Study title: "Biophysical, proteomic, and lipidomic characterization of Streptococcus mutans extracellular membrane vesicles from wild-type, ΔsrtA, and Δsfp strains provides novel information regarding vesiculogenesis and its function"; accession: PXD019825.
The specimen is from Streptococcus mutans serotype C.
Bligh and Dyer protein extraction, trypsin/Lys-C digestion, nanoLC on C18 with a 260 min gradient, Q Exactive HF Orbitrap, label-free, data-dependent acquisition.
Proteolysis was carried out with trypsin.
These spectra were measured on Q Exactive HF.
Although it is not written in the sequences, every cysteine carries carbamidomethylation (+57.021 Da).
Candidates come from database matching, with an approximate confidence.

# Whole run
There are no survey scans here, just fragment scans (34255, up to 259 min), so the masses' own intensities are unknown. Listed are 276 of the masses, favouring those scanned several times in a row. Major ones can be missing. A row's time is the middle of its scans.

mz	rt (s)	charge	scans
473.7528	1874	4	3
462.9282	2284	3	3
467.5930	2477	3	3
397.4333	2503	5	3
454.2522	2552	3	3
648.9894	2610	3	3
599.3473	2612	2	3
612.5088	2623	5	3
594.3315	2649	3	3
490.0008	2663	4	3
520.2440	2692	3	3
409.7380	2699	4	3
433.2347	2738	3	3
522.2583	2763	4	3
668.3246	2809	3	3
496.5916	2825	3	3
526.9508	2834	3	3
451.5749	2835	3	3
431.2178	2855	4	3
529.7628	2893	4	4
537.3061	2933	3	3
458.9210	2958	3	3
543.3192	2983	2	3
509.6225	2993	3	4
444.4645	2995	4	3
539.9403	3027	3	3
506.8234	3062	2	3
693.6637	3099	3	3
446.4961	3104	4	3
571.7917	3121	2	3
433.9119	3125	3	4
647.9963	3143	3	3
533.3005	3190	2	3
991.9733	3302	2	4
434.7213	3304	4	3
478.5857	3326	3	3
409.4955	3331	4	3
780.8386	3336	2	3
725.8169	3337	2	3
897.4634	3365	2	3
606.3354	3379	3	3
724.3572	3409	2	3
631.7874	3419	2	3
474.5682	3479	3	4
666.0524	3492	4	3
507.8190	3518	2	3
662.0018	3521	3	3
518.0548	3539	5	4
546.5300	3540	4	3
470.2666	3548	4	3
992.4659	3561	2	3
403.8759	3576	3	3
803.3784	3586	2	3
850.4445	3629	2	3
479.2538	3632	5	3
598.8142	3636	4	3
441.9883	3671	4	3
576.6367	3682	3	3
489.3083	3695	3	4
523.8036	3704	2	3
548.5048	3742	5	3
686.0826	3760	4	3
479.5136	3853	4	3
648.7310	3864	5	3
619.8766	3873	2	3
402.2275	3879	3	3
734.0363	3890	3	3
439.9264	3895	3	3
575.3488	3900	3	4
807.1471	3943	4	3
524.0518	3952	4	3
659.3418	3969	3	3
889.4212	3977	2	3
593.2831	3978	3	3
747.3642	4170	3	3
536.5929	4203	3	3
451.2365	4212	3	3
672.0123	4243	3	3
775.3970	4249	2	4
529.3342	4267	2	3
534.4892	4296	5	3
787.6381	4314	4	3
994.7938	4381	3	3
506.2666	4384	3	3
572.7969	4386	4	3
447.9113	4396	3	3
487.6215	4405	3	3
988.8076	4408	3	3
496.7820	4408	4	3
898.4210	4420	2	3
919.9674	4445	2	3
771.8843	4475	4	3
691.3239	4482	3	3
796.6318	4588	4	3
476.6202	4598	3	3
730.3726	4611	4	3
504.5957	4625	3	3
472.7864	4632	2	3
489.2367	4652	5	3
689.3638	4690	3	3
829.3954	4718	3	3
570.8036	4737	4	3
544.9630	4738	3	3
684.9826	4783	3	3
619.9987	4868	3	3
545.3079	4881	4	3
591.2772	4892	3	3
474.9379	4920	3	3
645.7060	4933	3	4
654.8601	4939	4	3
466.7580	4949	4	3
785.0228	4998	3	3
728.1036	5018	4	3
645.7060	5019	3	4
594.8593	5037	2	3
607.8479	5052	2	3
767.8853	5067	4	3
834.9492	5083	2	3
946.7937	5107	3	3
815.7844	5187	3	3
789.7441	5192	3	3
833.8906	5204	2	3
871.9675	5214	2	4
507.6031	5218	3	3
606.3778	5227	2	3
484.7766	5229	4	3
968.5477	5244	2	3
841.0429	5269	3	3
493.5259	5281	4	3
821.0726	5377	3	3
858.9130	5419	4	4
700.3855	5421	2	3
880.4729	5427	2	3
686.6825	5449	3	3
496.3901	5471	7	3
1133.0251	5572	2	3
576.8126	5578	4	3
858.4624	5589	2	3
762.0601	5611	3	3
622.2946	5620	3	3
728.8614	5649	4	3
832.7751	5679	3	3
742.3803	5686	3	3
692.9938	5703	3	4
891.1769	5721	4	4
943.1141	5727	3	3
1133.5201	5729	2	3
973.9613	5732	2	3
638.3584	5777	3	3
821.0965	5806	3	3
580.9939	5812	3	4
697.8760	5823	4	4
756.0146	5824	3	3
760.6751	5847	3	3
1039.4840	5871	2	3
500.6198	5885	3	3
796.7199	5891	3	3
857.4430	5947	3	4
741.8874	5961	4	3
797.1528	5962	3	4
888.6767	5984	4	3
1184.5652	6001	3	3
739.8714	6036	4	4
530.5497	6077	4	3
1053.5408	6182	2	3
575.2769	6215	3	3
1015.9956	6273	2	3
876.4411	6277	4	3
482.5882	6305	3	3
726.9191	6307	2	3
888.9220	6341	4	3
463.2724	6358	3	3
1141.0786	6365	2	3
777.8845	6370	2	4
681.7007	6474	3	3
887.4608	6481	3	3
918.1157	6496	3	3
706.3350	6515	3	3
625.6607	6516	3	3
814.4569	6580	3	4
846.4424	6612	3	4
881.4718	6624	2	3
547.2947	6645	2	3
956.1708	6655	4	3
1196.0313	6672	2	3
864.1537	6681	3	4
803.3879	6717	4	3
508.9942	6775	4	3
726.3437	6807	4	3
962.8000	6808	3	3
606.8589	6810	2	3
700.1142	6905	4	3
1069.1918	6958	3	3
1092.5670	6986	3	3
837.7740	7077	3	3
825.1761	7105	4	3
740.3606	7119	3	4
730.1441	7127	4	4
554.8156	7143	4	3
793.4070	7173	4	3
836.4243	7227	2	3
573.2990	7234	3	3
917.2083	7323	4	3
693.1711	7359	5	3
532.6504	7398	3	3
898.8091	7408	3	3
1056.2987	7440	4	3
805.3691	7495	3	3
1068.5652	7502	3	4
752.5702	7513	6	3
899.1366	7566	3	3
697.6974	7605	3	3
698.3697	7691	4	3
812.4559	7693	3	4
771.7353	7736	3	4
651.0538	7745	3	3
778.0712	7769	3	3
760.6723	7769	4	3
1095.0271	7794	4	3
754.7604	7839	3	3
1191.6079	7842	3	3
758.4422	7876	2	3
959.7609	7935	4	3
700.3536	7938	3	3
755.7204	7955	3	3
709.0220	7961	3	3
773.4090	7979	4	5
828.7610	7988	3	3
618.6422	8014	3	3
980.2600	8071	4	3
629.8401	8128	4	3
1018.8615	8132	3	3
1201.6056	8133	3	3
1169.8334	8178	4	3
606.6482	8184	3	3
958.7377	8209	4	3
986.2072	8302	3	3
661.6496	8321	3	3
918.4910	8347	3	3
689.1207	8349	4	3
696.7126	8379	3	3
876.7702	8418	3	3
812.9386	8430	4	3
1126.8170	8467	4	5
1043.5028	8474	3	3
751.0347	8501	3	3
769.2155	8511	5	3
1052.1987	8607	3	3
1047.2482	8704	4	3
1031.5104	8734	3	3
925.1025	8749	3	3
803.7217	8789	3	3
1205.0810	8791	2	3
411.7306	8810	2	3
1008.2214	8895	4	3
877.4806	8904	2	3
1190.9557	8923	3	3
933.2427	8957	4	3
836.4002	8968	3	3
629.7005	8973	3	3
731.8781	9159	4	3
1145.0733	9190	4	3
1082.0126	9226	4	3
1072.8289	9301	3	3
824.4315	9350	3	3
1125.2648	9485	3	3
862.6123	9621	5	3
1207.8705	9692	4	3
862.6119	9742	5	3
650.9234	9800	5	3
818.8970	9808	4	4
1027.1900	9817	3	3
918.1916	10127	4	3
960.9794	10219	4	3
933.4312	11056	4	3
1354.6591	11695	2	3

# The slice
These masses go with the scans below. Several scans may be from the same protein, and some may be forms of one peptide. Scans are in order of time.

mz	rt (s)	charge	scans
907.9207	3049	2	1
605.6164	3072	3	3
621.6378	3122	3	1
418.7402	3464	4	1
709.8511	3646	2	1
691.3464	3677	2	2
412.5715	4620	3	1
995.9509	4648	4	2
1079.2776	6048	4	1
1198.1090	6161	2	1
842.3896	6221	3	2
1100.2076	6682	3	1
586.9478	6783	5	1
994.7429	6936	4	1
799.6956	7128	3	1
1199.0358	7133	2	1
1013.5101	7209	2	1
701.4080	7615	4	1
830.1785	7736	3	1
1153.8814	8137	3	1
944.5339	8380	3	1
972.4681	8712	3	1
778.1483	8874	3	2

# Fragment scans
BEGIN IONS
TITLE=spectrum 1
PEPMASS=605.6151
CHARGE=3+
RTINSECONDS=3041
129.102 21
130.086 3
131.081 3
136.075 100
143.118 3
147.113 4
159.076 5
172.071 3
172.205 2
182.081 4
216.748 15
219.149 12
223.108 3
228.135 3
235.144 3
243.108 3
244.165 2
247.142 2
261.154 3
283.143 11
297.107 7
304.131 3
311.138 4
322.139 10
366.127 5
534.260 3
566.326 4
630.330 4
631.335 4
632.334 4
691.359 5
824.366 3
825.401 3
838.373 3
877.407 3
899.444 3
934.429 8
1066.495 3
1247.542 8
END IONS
Fragment ions: y1 at 182.081; y2 at 297.107; y7 at 877.407; y8 at 934.429; b2 at 159.076; b3 at 322.139; b3-H2O at 304.131; a2 at 131.081; int GN at 172.071; int FV-CO at 219.149; int GNA at 243.108; int FV at 247.142; int YF-CO at 283.143; int YF at 311.138; immonium Y at 136.075
Best match: TGYFVGNAAGHSDKLDY (prob. 0.90)

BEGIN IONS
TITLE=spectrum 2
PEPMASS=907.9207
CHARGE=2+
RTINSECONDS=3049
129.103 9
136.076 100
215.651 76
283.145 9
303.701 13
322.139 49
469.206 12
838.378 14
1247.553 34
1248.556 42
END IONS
Fragment ions: y12 at 1247.553; b3 at 322.139; b4 at 469.206; immonium Y at 136.076; y12 M+1 at 1248.556
Best match: TGYFVGNAAGHSDKLDY (prob. 0.60)

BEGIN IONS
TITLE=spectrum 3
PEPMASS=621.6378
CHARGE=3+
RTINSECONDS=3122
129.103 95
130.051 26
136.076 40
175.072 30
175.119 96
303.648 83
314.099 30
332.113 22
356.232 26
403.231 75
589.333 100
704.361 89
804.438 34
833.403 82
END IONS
Fragment ions: y1 at 175.119; y3 at 403.231; y5 at 589.333; y6 at 704.361; y7 at 833.403; b3 at 332.113; b3-H2O at 314.099; a2 at 175.072; int KAGV at 356.232
Best match: DSEIKAGVTEEDSVLDR (prob. 0.90)

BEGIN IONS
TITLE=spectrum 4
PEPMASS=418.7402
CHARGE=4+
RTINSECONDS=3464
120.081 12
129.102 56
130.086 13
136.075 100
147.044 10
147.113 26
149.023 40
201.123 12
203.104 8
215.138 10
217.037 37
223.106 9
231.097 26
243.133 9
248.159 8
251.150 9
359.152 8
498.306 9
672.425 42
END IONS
Fragment ions: no assignments
Best match: unassigned

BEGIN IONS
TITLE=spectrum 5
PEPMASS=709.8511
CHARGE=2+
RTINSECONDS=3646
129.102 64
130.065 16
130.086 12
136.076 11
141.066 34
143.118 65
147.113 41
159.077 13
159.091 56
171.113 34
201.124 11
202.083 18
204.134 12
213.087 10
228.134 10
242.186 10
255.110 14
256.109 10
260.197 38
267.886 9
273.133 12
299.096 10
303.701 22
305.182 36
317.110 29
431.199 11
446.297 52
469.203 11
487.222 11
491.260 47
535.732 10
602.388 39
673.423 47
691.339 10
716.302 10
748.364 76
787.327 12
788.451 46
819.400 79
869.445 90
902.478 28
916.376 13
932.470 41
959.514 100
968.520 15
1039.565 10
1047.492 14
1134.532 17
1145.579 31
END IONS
Fragment ions: y1 at 147.113; y2 at 204.134; y3 at 305.182; y4 at 491.260; y6 at 691.339; y7 at 748.364; y8 at 819.400; y9 at 932.470; y11 at 1134.532; b2 at 171.113; b5 at 487.222; y1-H2O at 129.102; y1-NH3 at 130.086; b5-H2O at 469.203; a2 at 143.118; int NSD-H2O at 299.096; int NSD at 317.110; immonium W at 159.091
Best match: GLNSDLAGAEWTGK (prob. 0.99)

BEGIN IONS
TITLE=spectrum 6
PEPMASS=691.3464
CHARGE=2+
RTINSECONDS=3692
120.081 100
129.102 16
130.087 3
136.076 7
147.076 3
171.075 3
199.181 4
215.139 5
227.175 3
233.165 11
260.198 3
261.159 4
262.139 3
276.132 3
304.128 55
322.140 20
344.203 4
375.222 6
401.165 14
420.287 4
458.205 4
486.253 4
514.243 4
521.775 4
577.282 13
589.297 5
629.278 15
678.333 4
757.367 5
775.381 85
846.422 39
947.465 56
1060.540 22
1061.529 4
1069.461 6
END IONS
Fragment ions: y2 at 262.139; y3 at 375.222; y5 at 577.282; y6 at 678.333; y7 at 775.381; y8 at 846.422; y9 at 947.465; y10 at 1060.540; b3 at 322.140; y1-H2O at 129.102; y1-NH3 at 130.087; y7-H2O at 757.367; y10-H2O^2+ at 521.775; b3-H2O at 304.128; b6-H2O at 589.297; a2 at 147.076; int LT at 215.139; int FL-CO at 233.165; int FL at 261.159; int PTSD at 401.165; int PTSDLD at 629.278; immonium F at 120.081
Best match: SSFLTAPTSDLDK (prob. 0.99)

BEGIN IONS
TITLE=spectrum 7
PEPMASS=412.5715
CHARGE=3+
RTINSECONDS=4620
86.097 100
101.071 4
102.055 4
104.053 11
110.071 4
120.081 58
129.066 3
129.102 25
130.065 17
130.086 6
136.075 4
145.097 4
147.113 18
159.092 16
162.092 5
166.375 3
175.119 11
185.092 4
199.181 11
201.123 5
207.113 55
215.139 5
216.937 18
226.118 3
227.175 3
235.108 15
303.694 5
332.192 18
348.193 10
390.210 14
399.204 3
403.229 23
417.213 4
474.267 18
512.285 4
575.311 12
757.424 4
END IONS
Fragment ions: y1 at 147.113; y3 at 332.192; y4 at 403.229; y5 at 474.267; y6 at 575.311; b2 at 235.108; b3 at 348.193; y1-H2O at 129.102; y1-NH3 at 130.086; y8-H2O at 757.424; a2 at 207.113; int AG at 129.066; int LL-CO at 199.181; int LS at 201.123; int LT at 215.139; int LL at 227.175; immonium L/I at 86.097; immonium Q at 101.071; immonium F at 120.081
Best match: SFLLSLTAAGQK (prob. 0.99)

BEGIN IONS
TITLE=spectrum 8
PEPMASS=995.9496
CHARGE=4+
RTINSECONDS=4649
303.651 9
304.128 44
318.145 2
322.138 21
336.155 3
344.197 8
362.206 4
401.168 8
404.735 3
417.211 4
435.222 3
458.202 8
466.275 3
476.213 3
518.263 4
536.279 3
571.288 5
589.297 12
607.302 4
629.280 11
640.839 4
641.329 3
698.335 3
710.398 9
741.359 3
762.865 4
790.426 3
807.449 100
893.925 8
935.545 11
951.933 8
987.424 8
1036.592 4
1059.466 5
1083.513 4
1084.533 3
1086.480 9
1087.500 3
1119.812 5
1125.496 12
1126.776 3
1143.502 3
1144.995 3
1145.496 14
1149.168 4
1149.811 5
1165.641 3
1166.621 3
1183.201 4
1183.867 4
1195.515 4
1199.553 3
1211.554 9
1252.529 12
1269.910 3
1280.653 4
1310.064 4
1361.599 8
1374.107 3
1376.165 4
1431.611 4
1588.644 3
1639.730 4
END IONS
Fragment ions: y3 at 466.275; y5 at 710.398; y6 at 807.449; y7 at 935.545; y8 at 1036.592; y9 at 1165.641; y10 at 1280.653; y10^2+ at 640.839; y11^2+ at 698.335; y12^2+ at 762.865; y13 at 1639.730; y14^2+ at 893.925; y17^2+ at 1059.466; y19^2+ at 1144.995; y29^3+ at 1125.496; y30^3+ at 1149.168; b3 at 322.138; b4 at 435.222; b5 at 536.279; b6 at 607.302; y6-NH3 at 790.426; b3-H2O at 304.128; b4-H2O at 417.211; b5-H2O at 518.263; b6-H2O at 589.297; int FLT-H2O at 344.197; int FLT at 362.206; int PTSD at 401.168; int PTSDLD at 629.280
Best match: SSFLTAPTSDLDKDDVGNSEDFDEDDETKPPFYKR (prob. 0.99)

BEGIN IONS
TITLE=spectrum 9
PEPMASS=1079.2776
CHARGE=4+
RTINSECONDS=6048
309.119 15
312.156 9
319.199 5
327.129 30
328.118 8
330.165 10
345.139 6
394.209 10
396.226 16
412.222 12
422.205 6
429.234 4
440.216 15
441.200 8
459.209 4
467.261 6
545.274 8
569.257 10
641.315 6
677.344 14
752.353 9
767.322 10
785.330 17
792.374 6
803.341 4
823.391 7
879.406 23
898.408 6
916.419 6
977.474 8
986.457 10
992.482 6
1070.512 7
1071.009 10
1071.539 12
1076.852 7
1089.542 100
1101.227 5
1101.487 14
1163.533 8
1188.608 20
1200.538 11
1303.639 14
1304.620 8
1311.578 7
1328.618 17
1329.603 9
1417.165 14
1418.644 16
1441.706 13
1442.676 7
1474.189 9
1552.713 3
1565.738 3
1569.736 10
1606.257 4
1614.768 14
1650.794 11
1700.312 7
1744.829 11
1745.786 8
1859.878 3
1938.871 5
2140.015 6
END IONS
Fragment ions: y3 at 319.199; y6 at 677.344; y7 at 792.374; y8 at 879.406; y9 at 992.482; y10 at 1089.542; y10^2+ at 545.274; y11 at 1188.608; y12 at 1303.639; y13 at 1418.644; y14 at 1565.738; y24^2+ at 1417.165; y25^2+ at 1474.189; y28^2+ at 1614.768; y28^3+ at 1076.852; b3 at 345.139; b7 at 803.341; b8 at 916.419; y6-H2O^2+ at 330.165; y10-H2O at 1071.539; y28-NH3^2+ at 1606.257; b3-H2O at 327.129; b3-NH3 at 328.118; b4-H2O at 440.216; b4-NH3 at 441.200; b5-H2O at 569.257; b7-H2O at 785.330; b8-H2O at 898.408; int DVP at 312.156; int PAIN at 396.226; int DTIV at 429.234; int LEDT at 459.209
Best match: EQSLEDTIVAPAINPNQEIWKKDEFDDVPLSDTQETAK (prob. 0.90)
Likely co-fragmented peptide: SVDSSIQIQVDYAGSFGDAAK, charge 2, m/z 1079.52; its peaks: y8 at 752.353; y9 at 823.391; y10 at 986.457; y11 at 1101.487

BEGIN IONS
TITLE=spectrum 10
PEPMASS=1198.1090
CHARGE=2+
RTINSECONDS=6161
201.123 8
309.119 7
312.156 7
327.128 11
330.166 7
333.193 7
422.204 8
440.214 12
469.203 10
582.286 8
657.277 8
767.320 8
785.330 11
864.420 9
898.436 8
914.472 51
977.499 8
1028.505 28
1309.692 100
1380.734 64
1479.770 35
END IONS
Fragment ions: y2 at 333.193; y7 at 914.472; y8 at 1028.505; y11 at 1309.692; y12 at 1380.734; y13 at 1479.770; b3-H2O at 327.128; b4-H2O at 440.214; b7-H2O at 785.330; int SL at 201.123; int SLE-H2O at 312.156; int SLE at 330.166; int PNQE at 469.203; int PNQEI at 582.286
Best match: EQSLEDTIVAPAINPNQEIWK (prob. 0.90)

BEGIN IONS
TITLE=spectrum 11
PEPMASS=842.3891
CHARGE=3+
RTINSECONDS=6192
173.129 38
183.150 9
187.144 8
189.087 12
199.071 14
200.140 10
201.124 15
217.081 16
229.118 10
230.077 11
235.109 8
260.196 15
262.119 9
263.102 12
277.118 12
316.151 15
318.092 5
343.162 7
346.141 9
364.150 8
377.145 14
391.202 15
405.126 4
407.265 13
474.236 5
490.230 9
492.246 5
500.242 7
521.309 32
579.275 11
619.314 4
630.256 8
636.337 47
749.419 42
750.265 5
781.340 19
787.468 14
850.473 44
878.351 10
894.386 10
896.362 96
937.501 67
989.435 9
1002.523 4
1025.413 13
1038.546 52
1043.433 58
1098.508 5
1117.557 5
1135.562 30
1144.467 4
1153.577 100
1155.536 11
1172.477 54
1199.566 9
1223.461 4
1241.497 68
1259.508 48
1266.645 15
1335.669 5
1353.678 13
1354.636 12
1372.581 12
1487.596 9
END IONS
Fragment ions: y2 at 260.196; y3 at 407.265; y4 at 521.309; y5 at 636.337; y6 at 749.419; y7 at 850.473; y8 at 937.501; y9 at 1038.546; y10 at 1153.577; y11 at 1266.645; y12 at 1353.678; b3 at 391.202; b4 at 492.246; b5 at 579.275; b7 at 781.340; b8 at 896.362; b9 at 1043.433; b10 at 1172.477; b11 at 1259.508; b11^2+ at 630.256; b12 at 1372.581; y5-NH3 at 619.314; y10-H2O at 1135.562; y12-H2O at 1335.669; b4-H2O at 474.236; b8-H2O at 878.351; b9-H2O at 1025.413; b11-H2O at 1241.497; int SI-CO at 173.129; int TS at 189.087; int DT-H2O at 199.071; int SI at 201.124; int DT at 217.081; int ID at 229.118; int DN at 230.077; int FD-CO at 235.109; int NF at 262.119; int FD at 263.102; int FE at 277.118; int SID at 316.151; int SDD at 318.092; int LDN at 343.162; int FDT-H2O at 346.141; int FDT at 364.150; int DNF at 377.145; int SSDD at 405.126; int LDNF at 490.230
Best match: KFDTSSDDFESIDTSTLDNFIK (prob. 0.99)

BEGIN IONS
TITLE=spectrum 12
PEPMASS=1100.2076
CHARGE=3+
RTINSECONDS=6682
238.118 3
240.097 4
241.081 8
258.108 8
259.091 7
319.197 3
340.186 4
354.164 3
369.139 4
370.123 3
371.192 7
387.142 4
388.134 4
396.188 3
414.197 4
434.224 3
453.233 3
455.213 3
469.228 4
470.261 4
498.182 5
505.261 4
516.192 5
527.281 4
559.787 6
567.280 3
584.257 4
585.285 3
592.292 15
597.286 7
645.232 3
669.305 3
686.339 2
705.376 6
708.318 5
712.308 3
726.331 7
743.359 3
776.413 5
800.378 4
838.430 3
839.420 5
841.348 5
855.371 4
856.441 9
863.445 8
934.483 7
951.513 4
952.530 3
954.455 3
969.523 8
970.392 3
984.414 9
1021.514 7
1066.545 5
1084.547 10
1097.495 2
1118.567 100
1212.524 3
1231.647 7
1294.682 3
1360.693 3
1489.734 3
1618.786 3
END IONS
Fragment ions: y3 at 319.197; y4 at 434.224; y5 at 505.261; y6 at 592.292; y7 at 705.376; y8 at 776.413; y9 at 863.445; y10 at 934.483; y11 at 1021.514; y12 at 1118.567; y12^2+ at 559.787; y13 at 1231.647; y14 at 1360.693; y15 at 1489.734; y16 at 1618.786; b2 at 258.108; b3 at 371.192; b4 at 470.261; b5 at 585.285; b6 at 686.339; b7 at 743.359; b8 at 856.441; b9 at 969.523; b10 at 1084.547; b12 at 1294.682; b2-H2O at 240.097; b2-NH3 at 241.081; b3-NH3 at 354.164; b4-NH3 at 453.233; b5-H2O at 567.280; b6-NH3 at 669.305; b7-NH3 at 726.331; b8-H2O at 838.430; b8-NH3 at 839.420; b9-H2O at 951.513; b10-H2O at 1066.545; int EE at 259.091; int PIE at 340.186; int EEE-H2O at 370.123; int EEE at 388.134; int PSASA at 414.197; int DPIE at 455.213; int PIEE at 469.228; int EEQE at 516.192; int PSASAI at 527.281; int PIEEQ at 597.286
Best match: QELVDTGLIDPIEEQEEEIPSASAISADTAK (prob. 0.99)

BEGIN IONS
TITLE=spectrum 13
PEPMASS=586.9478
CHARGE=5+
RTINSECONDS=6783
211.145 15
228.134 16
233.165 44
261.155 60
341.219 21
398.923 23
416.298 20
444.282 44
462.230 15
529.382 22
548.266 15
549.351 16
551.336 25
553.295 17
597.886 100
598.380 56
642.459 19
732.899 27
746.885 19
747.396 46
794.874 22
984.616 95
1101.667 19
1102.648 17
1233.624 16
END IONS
Fragment ions: y3 at 416.298; y4 at 529.382; y5 at 642.459; y9 at 984.616; y10^2+ at 549.351; y11^2+ at 597.886; y11^3+ at 398.923; y17^3+ at 598.380; b2 at 261.155; b5 at 548.266; b14-H2O^2+ at 746.885; b14-NH3^2+ at 747.396; a2 at 233.165; int LP at 211.145; int PLGDGL at 553.295
Best match: LFDATLKHPDLTASLLPLGDGLLLIRK (prob. 0.90)

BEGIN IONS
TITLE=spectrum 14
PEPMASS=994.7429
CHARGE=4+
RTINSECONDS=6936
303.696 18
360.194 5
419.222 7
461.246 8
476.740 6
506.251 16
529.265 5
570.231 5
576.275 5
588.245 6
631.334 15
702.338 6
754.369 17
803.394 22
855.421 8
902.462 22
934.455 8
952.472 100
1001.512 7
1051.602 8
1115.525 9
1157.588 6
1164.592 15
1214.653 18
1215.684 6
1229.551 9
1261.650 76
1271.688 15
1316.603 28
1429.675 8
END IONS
Fragment ions: y4 at 419.222; y5 at 506.251; y7 at 754.369; y8 at 855.421; y9 at 952.472; y9^2+ at 476.740; y10 at 1115.525; y11 at 1229.551; y12 at 1316.603; y13 at 1429.675; b6 at 529.265; b11 at 1051.602; b12 at 1214.653; b13 at 1271.688; b24^2+ at 1164.592; y9-H2O at 934.455
Best match: SPGSSIKPLLAYGPAIDQGLMGSSSMLSNYPTTFSSGQK with an M+1 precursor (prob. 0.90)

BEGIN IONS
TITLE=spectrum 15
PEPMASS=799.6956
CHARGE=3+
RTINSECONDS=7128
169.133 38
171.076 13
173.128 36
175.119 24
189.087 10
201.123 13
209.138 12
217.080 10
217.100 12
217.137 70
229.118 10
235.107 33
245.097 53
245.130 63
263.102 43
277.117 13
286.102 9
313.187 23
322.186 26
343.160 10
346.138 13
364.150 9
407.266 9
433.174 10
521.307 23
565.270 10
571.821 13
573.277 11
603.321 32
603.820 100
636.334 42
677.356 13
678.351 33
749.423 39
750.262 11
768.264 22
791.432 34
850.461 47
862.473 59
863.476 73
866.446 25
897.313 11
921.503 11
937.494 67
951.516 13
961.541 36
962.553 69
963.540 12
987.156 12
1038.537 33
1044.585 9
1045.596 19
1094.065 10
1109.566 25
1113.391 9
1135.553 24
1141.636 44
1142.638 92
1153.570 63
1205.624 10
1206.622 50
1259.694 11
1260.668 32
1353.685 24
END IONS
Compared with scan 11, this peptide measures about 128.08 Da lighter. Recurring here: that scan's y4, y5, y6, y7, y8, y9, y10 and y12. Moved by the same mass: that scan's b8 to 768.264 (b7 here).
Fragment ions: y3 at 407.266; y4 at 521.307; y5 at 636.334; y6 at 749.423; y7 at 850.461; y8 at 937.494; y9 at 1038.537; y10 at 1153.570; y12 at 1353.685; y12^2+ at 677.356; b2 at 263.102; b3 at 364.150; b7 at 768.264; y10-H2O at 1135.553; b3-H2O at 346.138; b4-H2O at 433.174; b7-H2O at 750.262; b8-H2O at 897.313; b10-H2O at 1113.391; a2 at 235.107; int LDN at 343.160
Best match: FDTSSDDFESIDTSTLDNFIK (prob. 0.99)

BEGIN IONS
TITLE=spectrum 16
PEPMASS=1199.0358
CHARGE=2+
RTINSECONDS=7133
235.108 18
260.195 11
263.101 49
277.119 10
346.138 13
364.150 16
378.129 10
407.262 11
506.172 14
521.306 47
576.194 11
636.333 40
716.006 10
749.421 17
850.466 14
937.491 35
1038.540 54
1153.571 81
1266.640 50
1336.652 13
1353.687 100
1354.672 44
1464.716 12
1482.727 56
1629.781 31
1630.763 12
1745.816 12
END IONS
Same neutral mass as scan 15, in a different charge state and at about the same time. The peaks in common include that scan's y4, y5, y6, y7, y8, y9, y10 and y12.
Fragment ions: y2 at 260.195; y3 at 407.262; y4 at 521.306; y5 at 636.333; y6 at 749.421; y7 at 850.466; y8 at 937.491; y9 at 1038.540; y10 at 1153.571; y11 at 1266.640; y12 at 1353.687; y13 at 1482.727; y14 at 1629.781; b2 at 263.101; b3 at 364.150; y12-NH3 at 1336.652; y13-H2O at 1464.716; b3-H2O at 346.138; a2 at 235.108; int FE at 277.119; int DDF at 378.129
Best match: FDTSSDDFESIDTSTLDNFIK (prob. 0.99)

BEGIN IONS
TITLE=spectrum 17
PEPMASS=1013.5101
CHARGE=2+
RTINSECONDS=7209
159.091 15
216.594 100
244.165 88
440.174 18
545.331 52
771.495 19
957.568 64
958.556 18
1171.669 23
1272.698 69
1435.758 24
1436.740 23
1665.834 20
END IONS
Fragment ions: y2 at 244.165; y5 at 545.331; y7 at 771.495; y8 at 957.568; y10 at 1171.669; y11 at 1272.698; y12 at 1435.758; y14 at 1665.834; immonium W at 159.091
Best match: TGTTDDYTDVWLILSTPK (prob. 0.90)

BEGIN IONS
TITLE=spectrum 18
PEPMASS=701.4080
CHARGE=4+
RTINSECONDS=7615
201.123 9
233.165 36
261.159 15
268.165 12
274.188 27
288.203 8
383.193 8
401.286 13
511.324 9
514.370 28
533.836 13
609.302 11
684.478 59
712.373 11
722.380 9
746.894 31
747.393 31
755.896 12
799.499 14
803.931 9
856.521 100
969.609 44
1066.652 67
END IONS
Compared with scan 13, the neutral mass is about 128.10 Da lighter. Shared peaks include scan 13's b2. Shifted by that mass, divided by the ion's charge: scan 13's y3 to 288.203 (y2 here), y4 to 401.286 (y3 here), y5 to 514.370 (y4 here), y9 to 856.521 (y8 here), y11^2+ to 533.836 (y10^2+ here).
Fragment ions: y2 at 288.203; y3 at 401.286; y4 at 514.370; y6 at 684.478; y7 at 799.499; y8 at 856.521; y9 at 969.609; y10 at 1066.652; y10^2+ at 533.836; b2 at 261.159; b13^2+ at 712.373; b14^2+ at 755.896; b14-H2O^2+ at 746.894; b14-NH3^2+ at 747.393; b15-NH3^2+ at 803.931; a2 at 233.165; int SL at 201.123; int PLG at 268.165; int PLGD at 383.193
Best match: LFDATLKHPDLTASLLPLGDGLLLIR (prob. 0.90)

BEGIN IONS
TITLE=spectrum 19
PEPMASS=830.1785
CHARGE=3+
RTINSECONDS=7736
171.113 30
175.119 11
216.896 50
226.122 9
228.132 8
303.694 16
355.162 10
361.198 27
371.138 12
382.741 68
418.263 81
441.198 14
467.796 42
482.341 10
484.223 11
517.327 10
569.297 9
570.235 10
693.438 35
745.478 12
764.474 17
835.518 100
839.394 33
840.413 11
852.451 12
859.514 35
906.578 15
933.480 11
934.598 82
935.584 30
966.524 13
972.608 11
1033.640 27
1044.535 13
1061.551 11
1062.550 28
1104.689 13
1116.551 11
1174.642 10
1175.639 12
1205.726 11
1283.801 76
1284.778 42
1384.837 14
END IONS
Fragment ions: y4 at 418.263; y7 at 745.478; y8 at 859.514; y9 at 972.608; y12 at 1283.801; y13 at 1384.837; b4 at 482.341; b6 at 693.438; b7 at 764.474; b7^2+ at 382.741; b8 at 835.518; b9 at 934.598; b9^2+ at 467.796; b10 at 1033.640; b10^2+ at 517.327; b11 at 1104.689; b12 at 1205.726; b13-H2O at 1284.778; int AV at 171.113; int IN at 228.132
Best match: RVIIPNAAVVATPTLINTLIGLTK (prob. 0.99)

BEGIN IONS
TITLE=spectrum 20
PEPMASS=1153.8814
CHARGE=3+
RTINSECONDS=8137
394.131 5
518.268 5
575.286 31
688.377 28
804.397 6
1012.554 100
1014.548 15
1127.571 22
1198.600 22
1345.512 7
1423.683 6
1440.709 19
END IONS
Fragment ions: y4 at 518.268; y5 at 575.286; y6 at 688.377; y9 at 1012.554; y10 at 1127.571; y11 at 1198.600; y13 at 1440.709; b12 at 1345.512; y13-NH3 at 1423.683; y15-NH3^2+ at 804.397
Best match: MSGYNNNAQYMAYLVNAINQADPNILGTNQR with an M+1 precursor (prob. 0.85)

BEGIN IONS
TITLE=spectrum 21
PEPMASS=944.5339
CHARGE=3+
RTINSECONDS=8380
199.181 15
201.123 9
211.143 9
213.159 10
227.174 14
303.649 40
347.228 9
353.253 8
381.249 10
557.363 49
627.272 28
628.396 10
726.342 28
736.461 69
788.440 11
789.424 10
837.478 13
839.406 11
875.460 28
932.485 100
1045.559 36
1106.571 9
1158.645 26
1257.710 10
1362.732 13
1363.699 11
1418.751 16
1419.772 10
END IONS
Fragment ions: y3 at 347.228; y5 at 557.363; y6 at 628.396; y7 at 788.440; y8 at 875.460; y9 at 932.485; y10 at 1045.559; y11 at 1158.645; y12 at 1257.710; b2 at 227.174; b7 at 736.461; b13 at 1362.732; a2 at 199.181; int LS at 201.123; int PL at 211.143; int VL at 213.159; int PLGI at 381.249
Best match: LLEPLGITPNQGEVLVILGSCAPLSLK (prob. 0.90)

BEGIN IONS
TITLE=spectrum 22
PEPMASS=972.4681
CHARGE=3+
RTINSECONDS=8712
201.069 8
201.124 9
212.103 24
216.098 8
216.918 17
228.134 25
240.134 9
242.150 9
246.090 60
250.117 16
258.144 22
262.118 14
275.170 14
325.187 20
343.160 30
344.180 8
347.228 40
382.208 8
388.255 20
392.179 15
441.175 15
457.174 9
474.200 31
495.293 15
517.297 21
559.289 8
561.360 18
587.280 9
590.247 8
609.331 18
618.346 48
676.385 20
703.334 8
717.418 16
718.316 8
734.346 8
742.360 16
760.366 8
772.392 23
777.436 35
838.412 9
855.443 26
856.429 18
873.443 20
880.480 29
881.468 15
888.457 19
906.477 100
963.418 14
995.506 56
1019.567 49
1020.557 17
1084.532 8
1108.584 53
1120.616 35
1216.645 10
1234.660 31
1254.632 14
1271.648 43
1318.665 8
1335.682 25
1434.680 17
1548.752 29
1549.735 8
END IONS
Fragment ions: y3 at 347.228; y5 at 561.360; y6 at 676.385; y7 at 777.436; y8 at 906.477; y9 at 1019.567; y10 at 1120.616; y11 at 1234.660; y12 at 1335.682; b2 at 246.090; b4 at 474.200; b5 at 587.280; b6 at 734.346; b8 at 963.418; y8-H2O at 888.457; y11-H2O at 1216.645; y12-NH3 at 1318.665; y15-NH3^2+ at 838.412; b4-NH3 at 457.174; a5 at 559.289; int NLD at 343.160; int TIE at 344.180
Best match: MNLDLFNDLFNNETNTIETDTLSIK (prob. 0.99)
Likely co-fragmented peptide: LGSINSMGLPNLGINYYLDYVTELQK, charge 3, m/z 972.50; its peaks: b3 at 258.144; y2 at 275.170; y3 at 388.255; y4 at 517.297; y5 at 618.346; b8 at 760.366; b9 at 873.443; y7 at 880.480; y8 at 995.506; y9 at 1108.584; y10 at 1271.648; y12 at 1548.752

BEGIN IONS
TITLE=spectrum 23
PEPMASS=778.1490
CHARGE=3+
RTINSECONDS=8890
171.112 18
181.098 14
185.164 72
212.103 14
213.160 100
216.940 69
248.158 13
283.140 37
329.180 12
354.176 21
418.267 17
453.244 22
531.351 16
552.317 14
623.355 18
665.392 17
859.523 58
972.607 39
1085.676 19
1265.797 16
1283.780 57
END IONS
Compared with scan 19, the neutral mass is about 156.09 Da lighter. Recurring here: that scan's y4, y8, y9 and y12.
Fragment ions: y2 at 248.158; y4 at 418.267; y5 at 531.351; y8 at 859.523; y9 at 972.607; y10 at 1085.676; y12 at 1283.780; b2 at 213.160; y12-H2O at 1265.797; a2 at 185.164; int AV at 171.112; int PN at 212.103; int PNA at 283.140; int INT at 329.180; int PNAA at 354.176; int PNAAV at 453.244; int PNAAVV at 552.317
Best match: VIIPNAAVVATPTLINTLIGLTK (prob. 0.90)

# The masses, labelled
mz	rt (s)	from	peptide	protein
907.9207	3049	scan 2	TGYFVGNAAGHSDKLDY (uncertain)	mapZ, if the peptide is right
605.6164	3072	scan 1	TGYFVGNAAGHSDKLDY	mapZ
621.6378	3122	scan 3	DSEIKAGVTEEDSVLDR	mapZ
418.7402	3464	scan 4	unlabelled	-
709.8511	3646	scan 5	GLNSDLAGAEWTGK	pbp1b
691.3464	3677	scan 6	SSFLTAPTSDLDK	mapZ
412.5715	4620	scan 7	SFLLSLTAAGQK	MarR family transcriptional regulator (A0AAX1K131)
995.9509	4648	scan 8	SSFLTAPTSDLDKDDVGNSEDFDEDDETKPPFYKR	mapZ
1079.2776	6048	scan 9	EQSLEDTIVAPAINPNQEIWKKDEFDDVPLSDTQETAK	mapZ
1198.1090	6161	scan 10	EQSLEDTIVAPAINPNQEIWK	mapZ
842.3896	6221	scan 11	KFDTSSDDFESIDTSTLDNFIK	mapZ
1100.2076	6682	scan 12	QELVDTGLIDPIEEQEEEIPSASAISADTAK	mapZ
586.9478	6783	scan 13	LFDATLKHPDLTASLLPLGDGLLLIRK	trmR
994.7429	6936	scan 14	SPGSSIKPLLAYGPAIDQGLMGSSSMLSNYPTTFSSGQK with an M+1 precursor	pbp1b
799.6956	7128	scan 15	FDTSSDDFESIDTSTLDNFIK	mapZ
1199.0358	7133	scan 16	FDTSSDDFESIDTSTLDNFIK	mapZ
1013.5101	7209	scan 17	TGTTDDYTDVWLILSTPK	pbp1b
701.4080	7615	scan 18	LFDATLKHPDLTASLLPLGDGLLLIR	trmR
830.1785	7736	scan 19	RVIIPNAAVVATPTLINTLIGLTK	Amino acid ABC transporter permease (A0AAX1JZX6)
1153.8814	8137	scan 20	MSGYNNNAQYMAYLVNAINQADPNILGTNQR with an M+1 precursor	pbp1b
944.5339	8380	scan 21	LLEPLGITPNQGEVLVILGSCAPLSLK	MarR family transcriptional regulator (A0AAX1K131)
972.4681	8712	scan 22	MNLDLFNDLFNNETNTIETDTLSIK	DUF3137 domain-containing protein (A0AAX1K1G5)
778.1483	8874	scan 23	VIIPNAAVVATPTLINTLIGLTK	Amino acid ABC transporter permease (A0AAX1JZX6)

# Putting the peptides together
- Scans 1, 3, 6, 8, 9, 10, 11, 12, 15 and 16: 9 peptides of Mid-cell-anchored protein Z (mapZ, Q8DVK9). These scans cover residues 10-26, 39-60, 64-132, 139-173 and 505-521 of its 521 residues. Scan 2 may belong here too.
- Scans 5, 14, 17 and 20: 4 peptides of Membrane carboxypeptidase, penicillin-binding protein 1b (pbp1b, Q8DS45). These scans cover residues 452-490, 633-664 and 682-712 of its 784 residues.
- Scans 7 and 21: 2 peptides of MarR family transcriptional regulator (IGS65_005945, A0AAX1K131). These scans cover residues 26-52 and 89-100 of its 152 residues.
- Scans 13 and 18: 2 peptides of tRNA 5-hydroxyuridine methyltransferase (trmR, A0AAX1K693). These scans cover residues 200-226 of its 235 residues.
- Scans 19 and 23: 2 peptides of Amino acid ABC transporter permease (IGS65_005610, A0AAX1JZX6). These scans cover residues 169-192 of its 267 residues.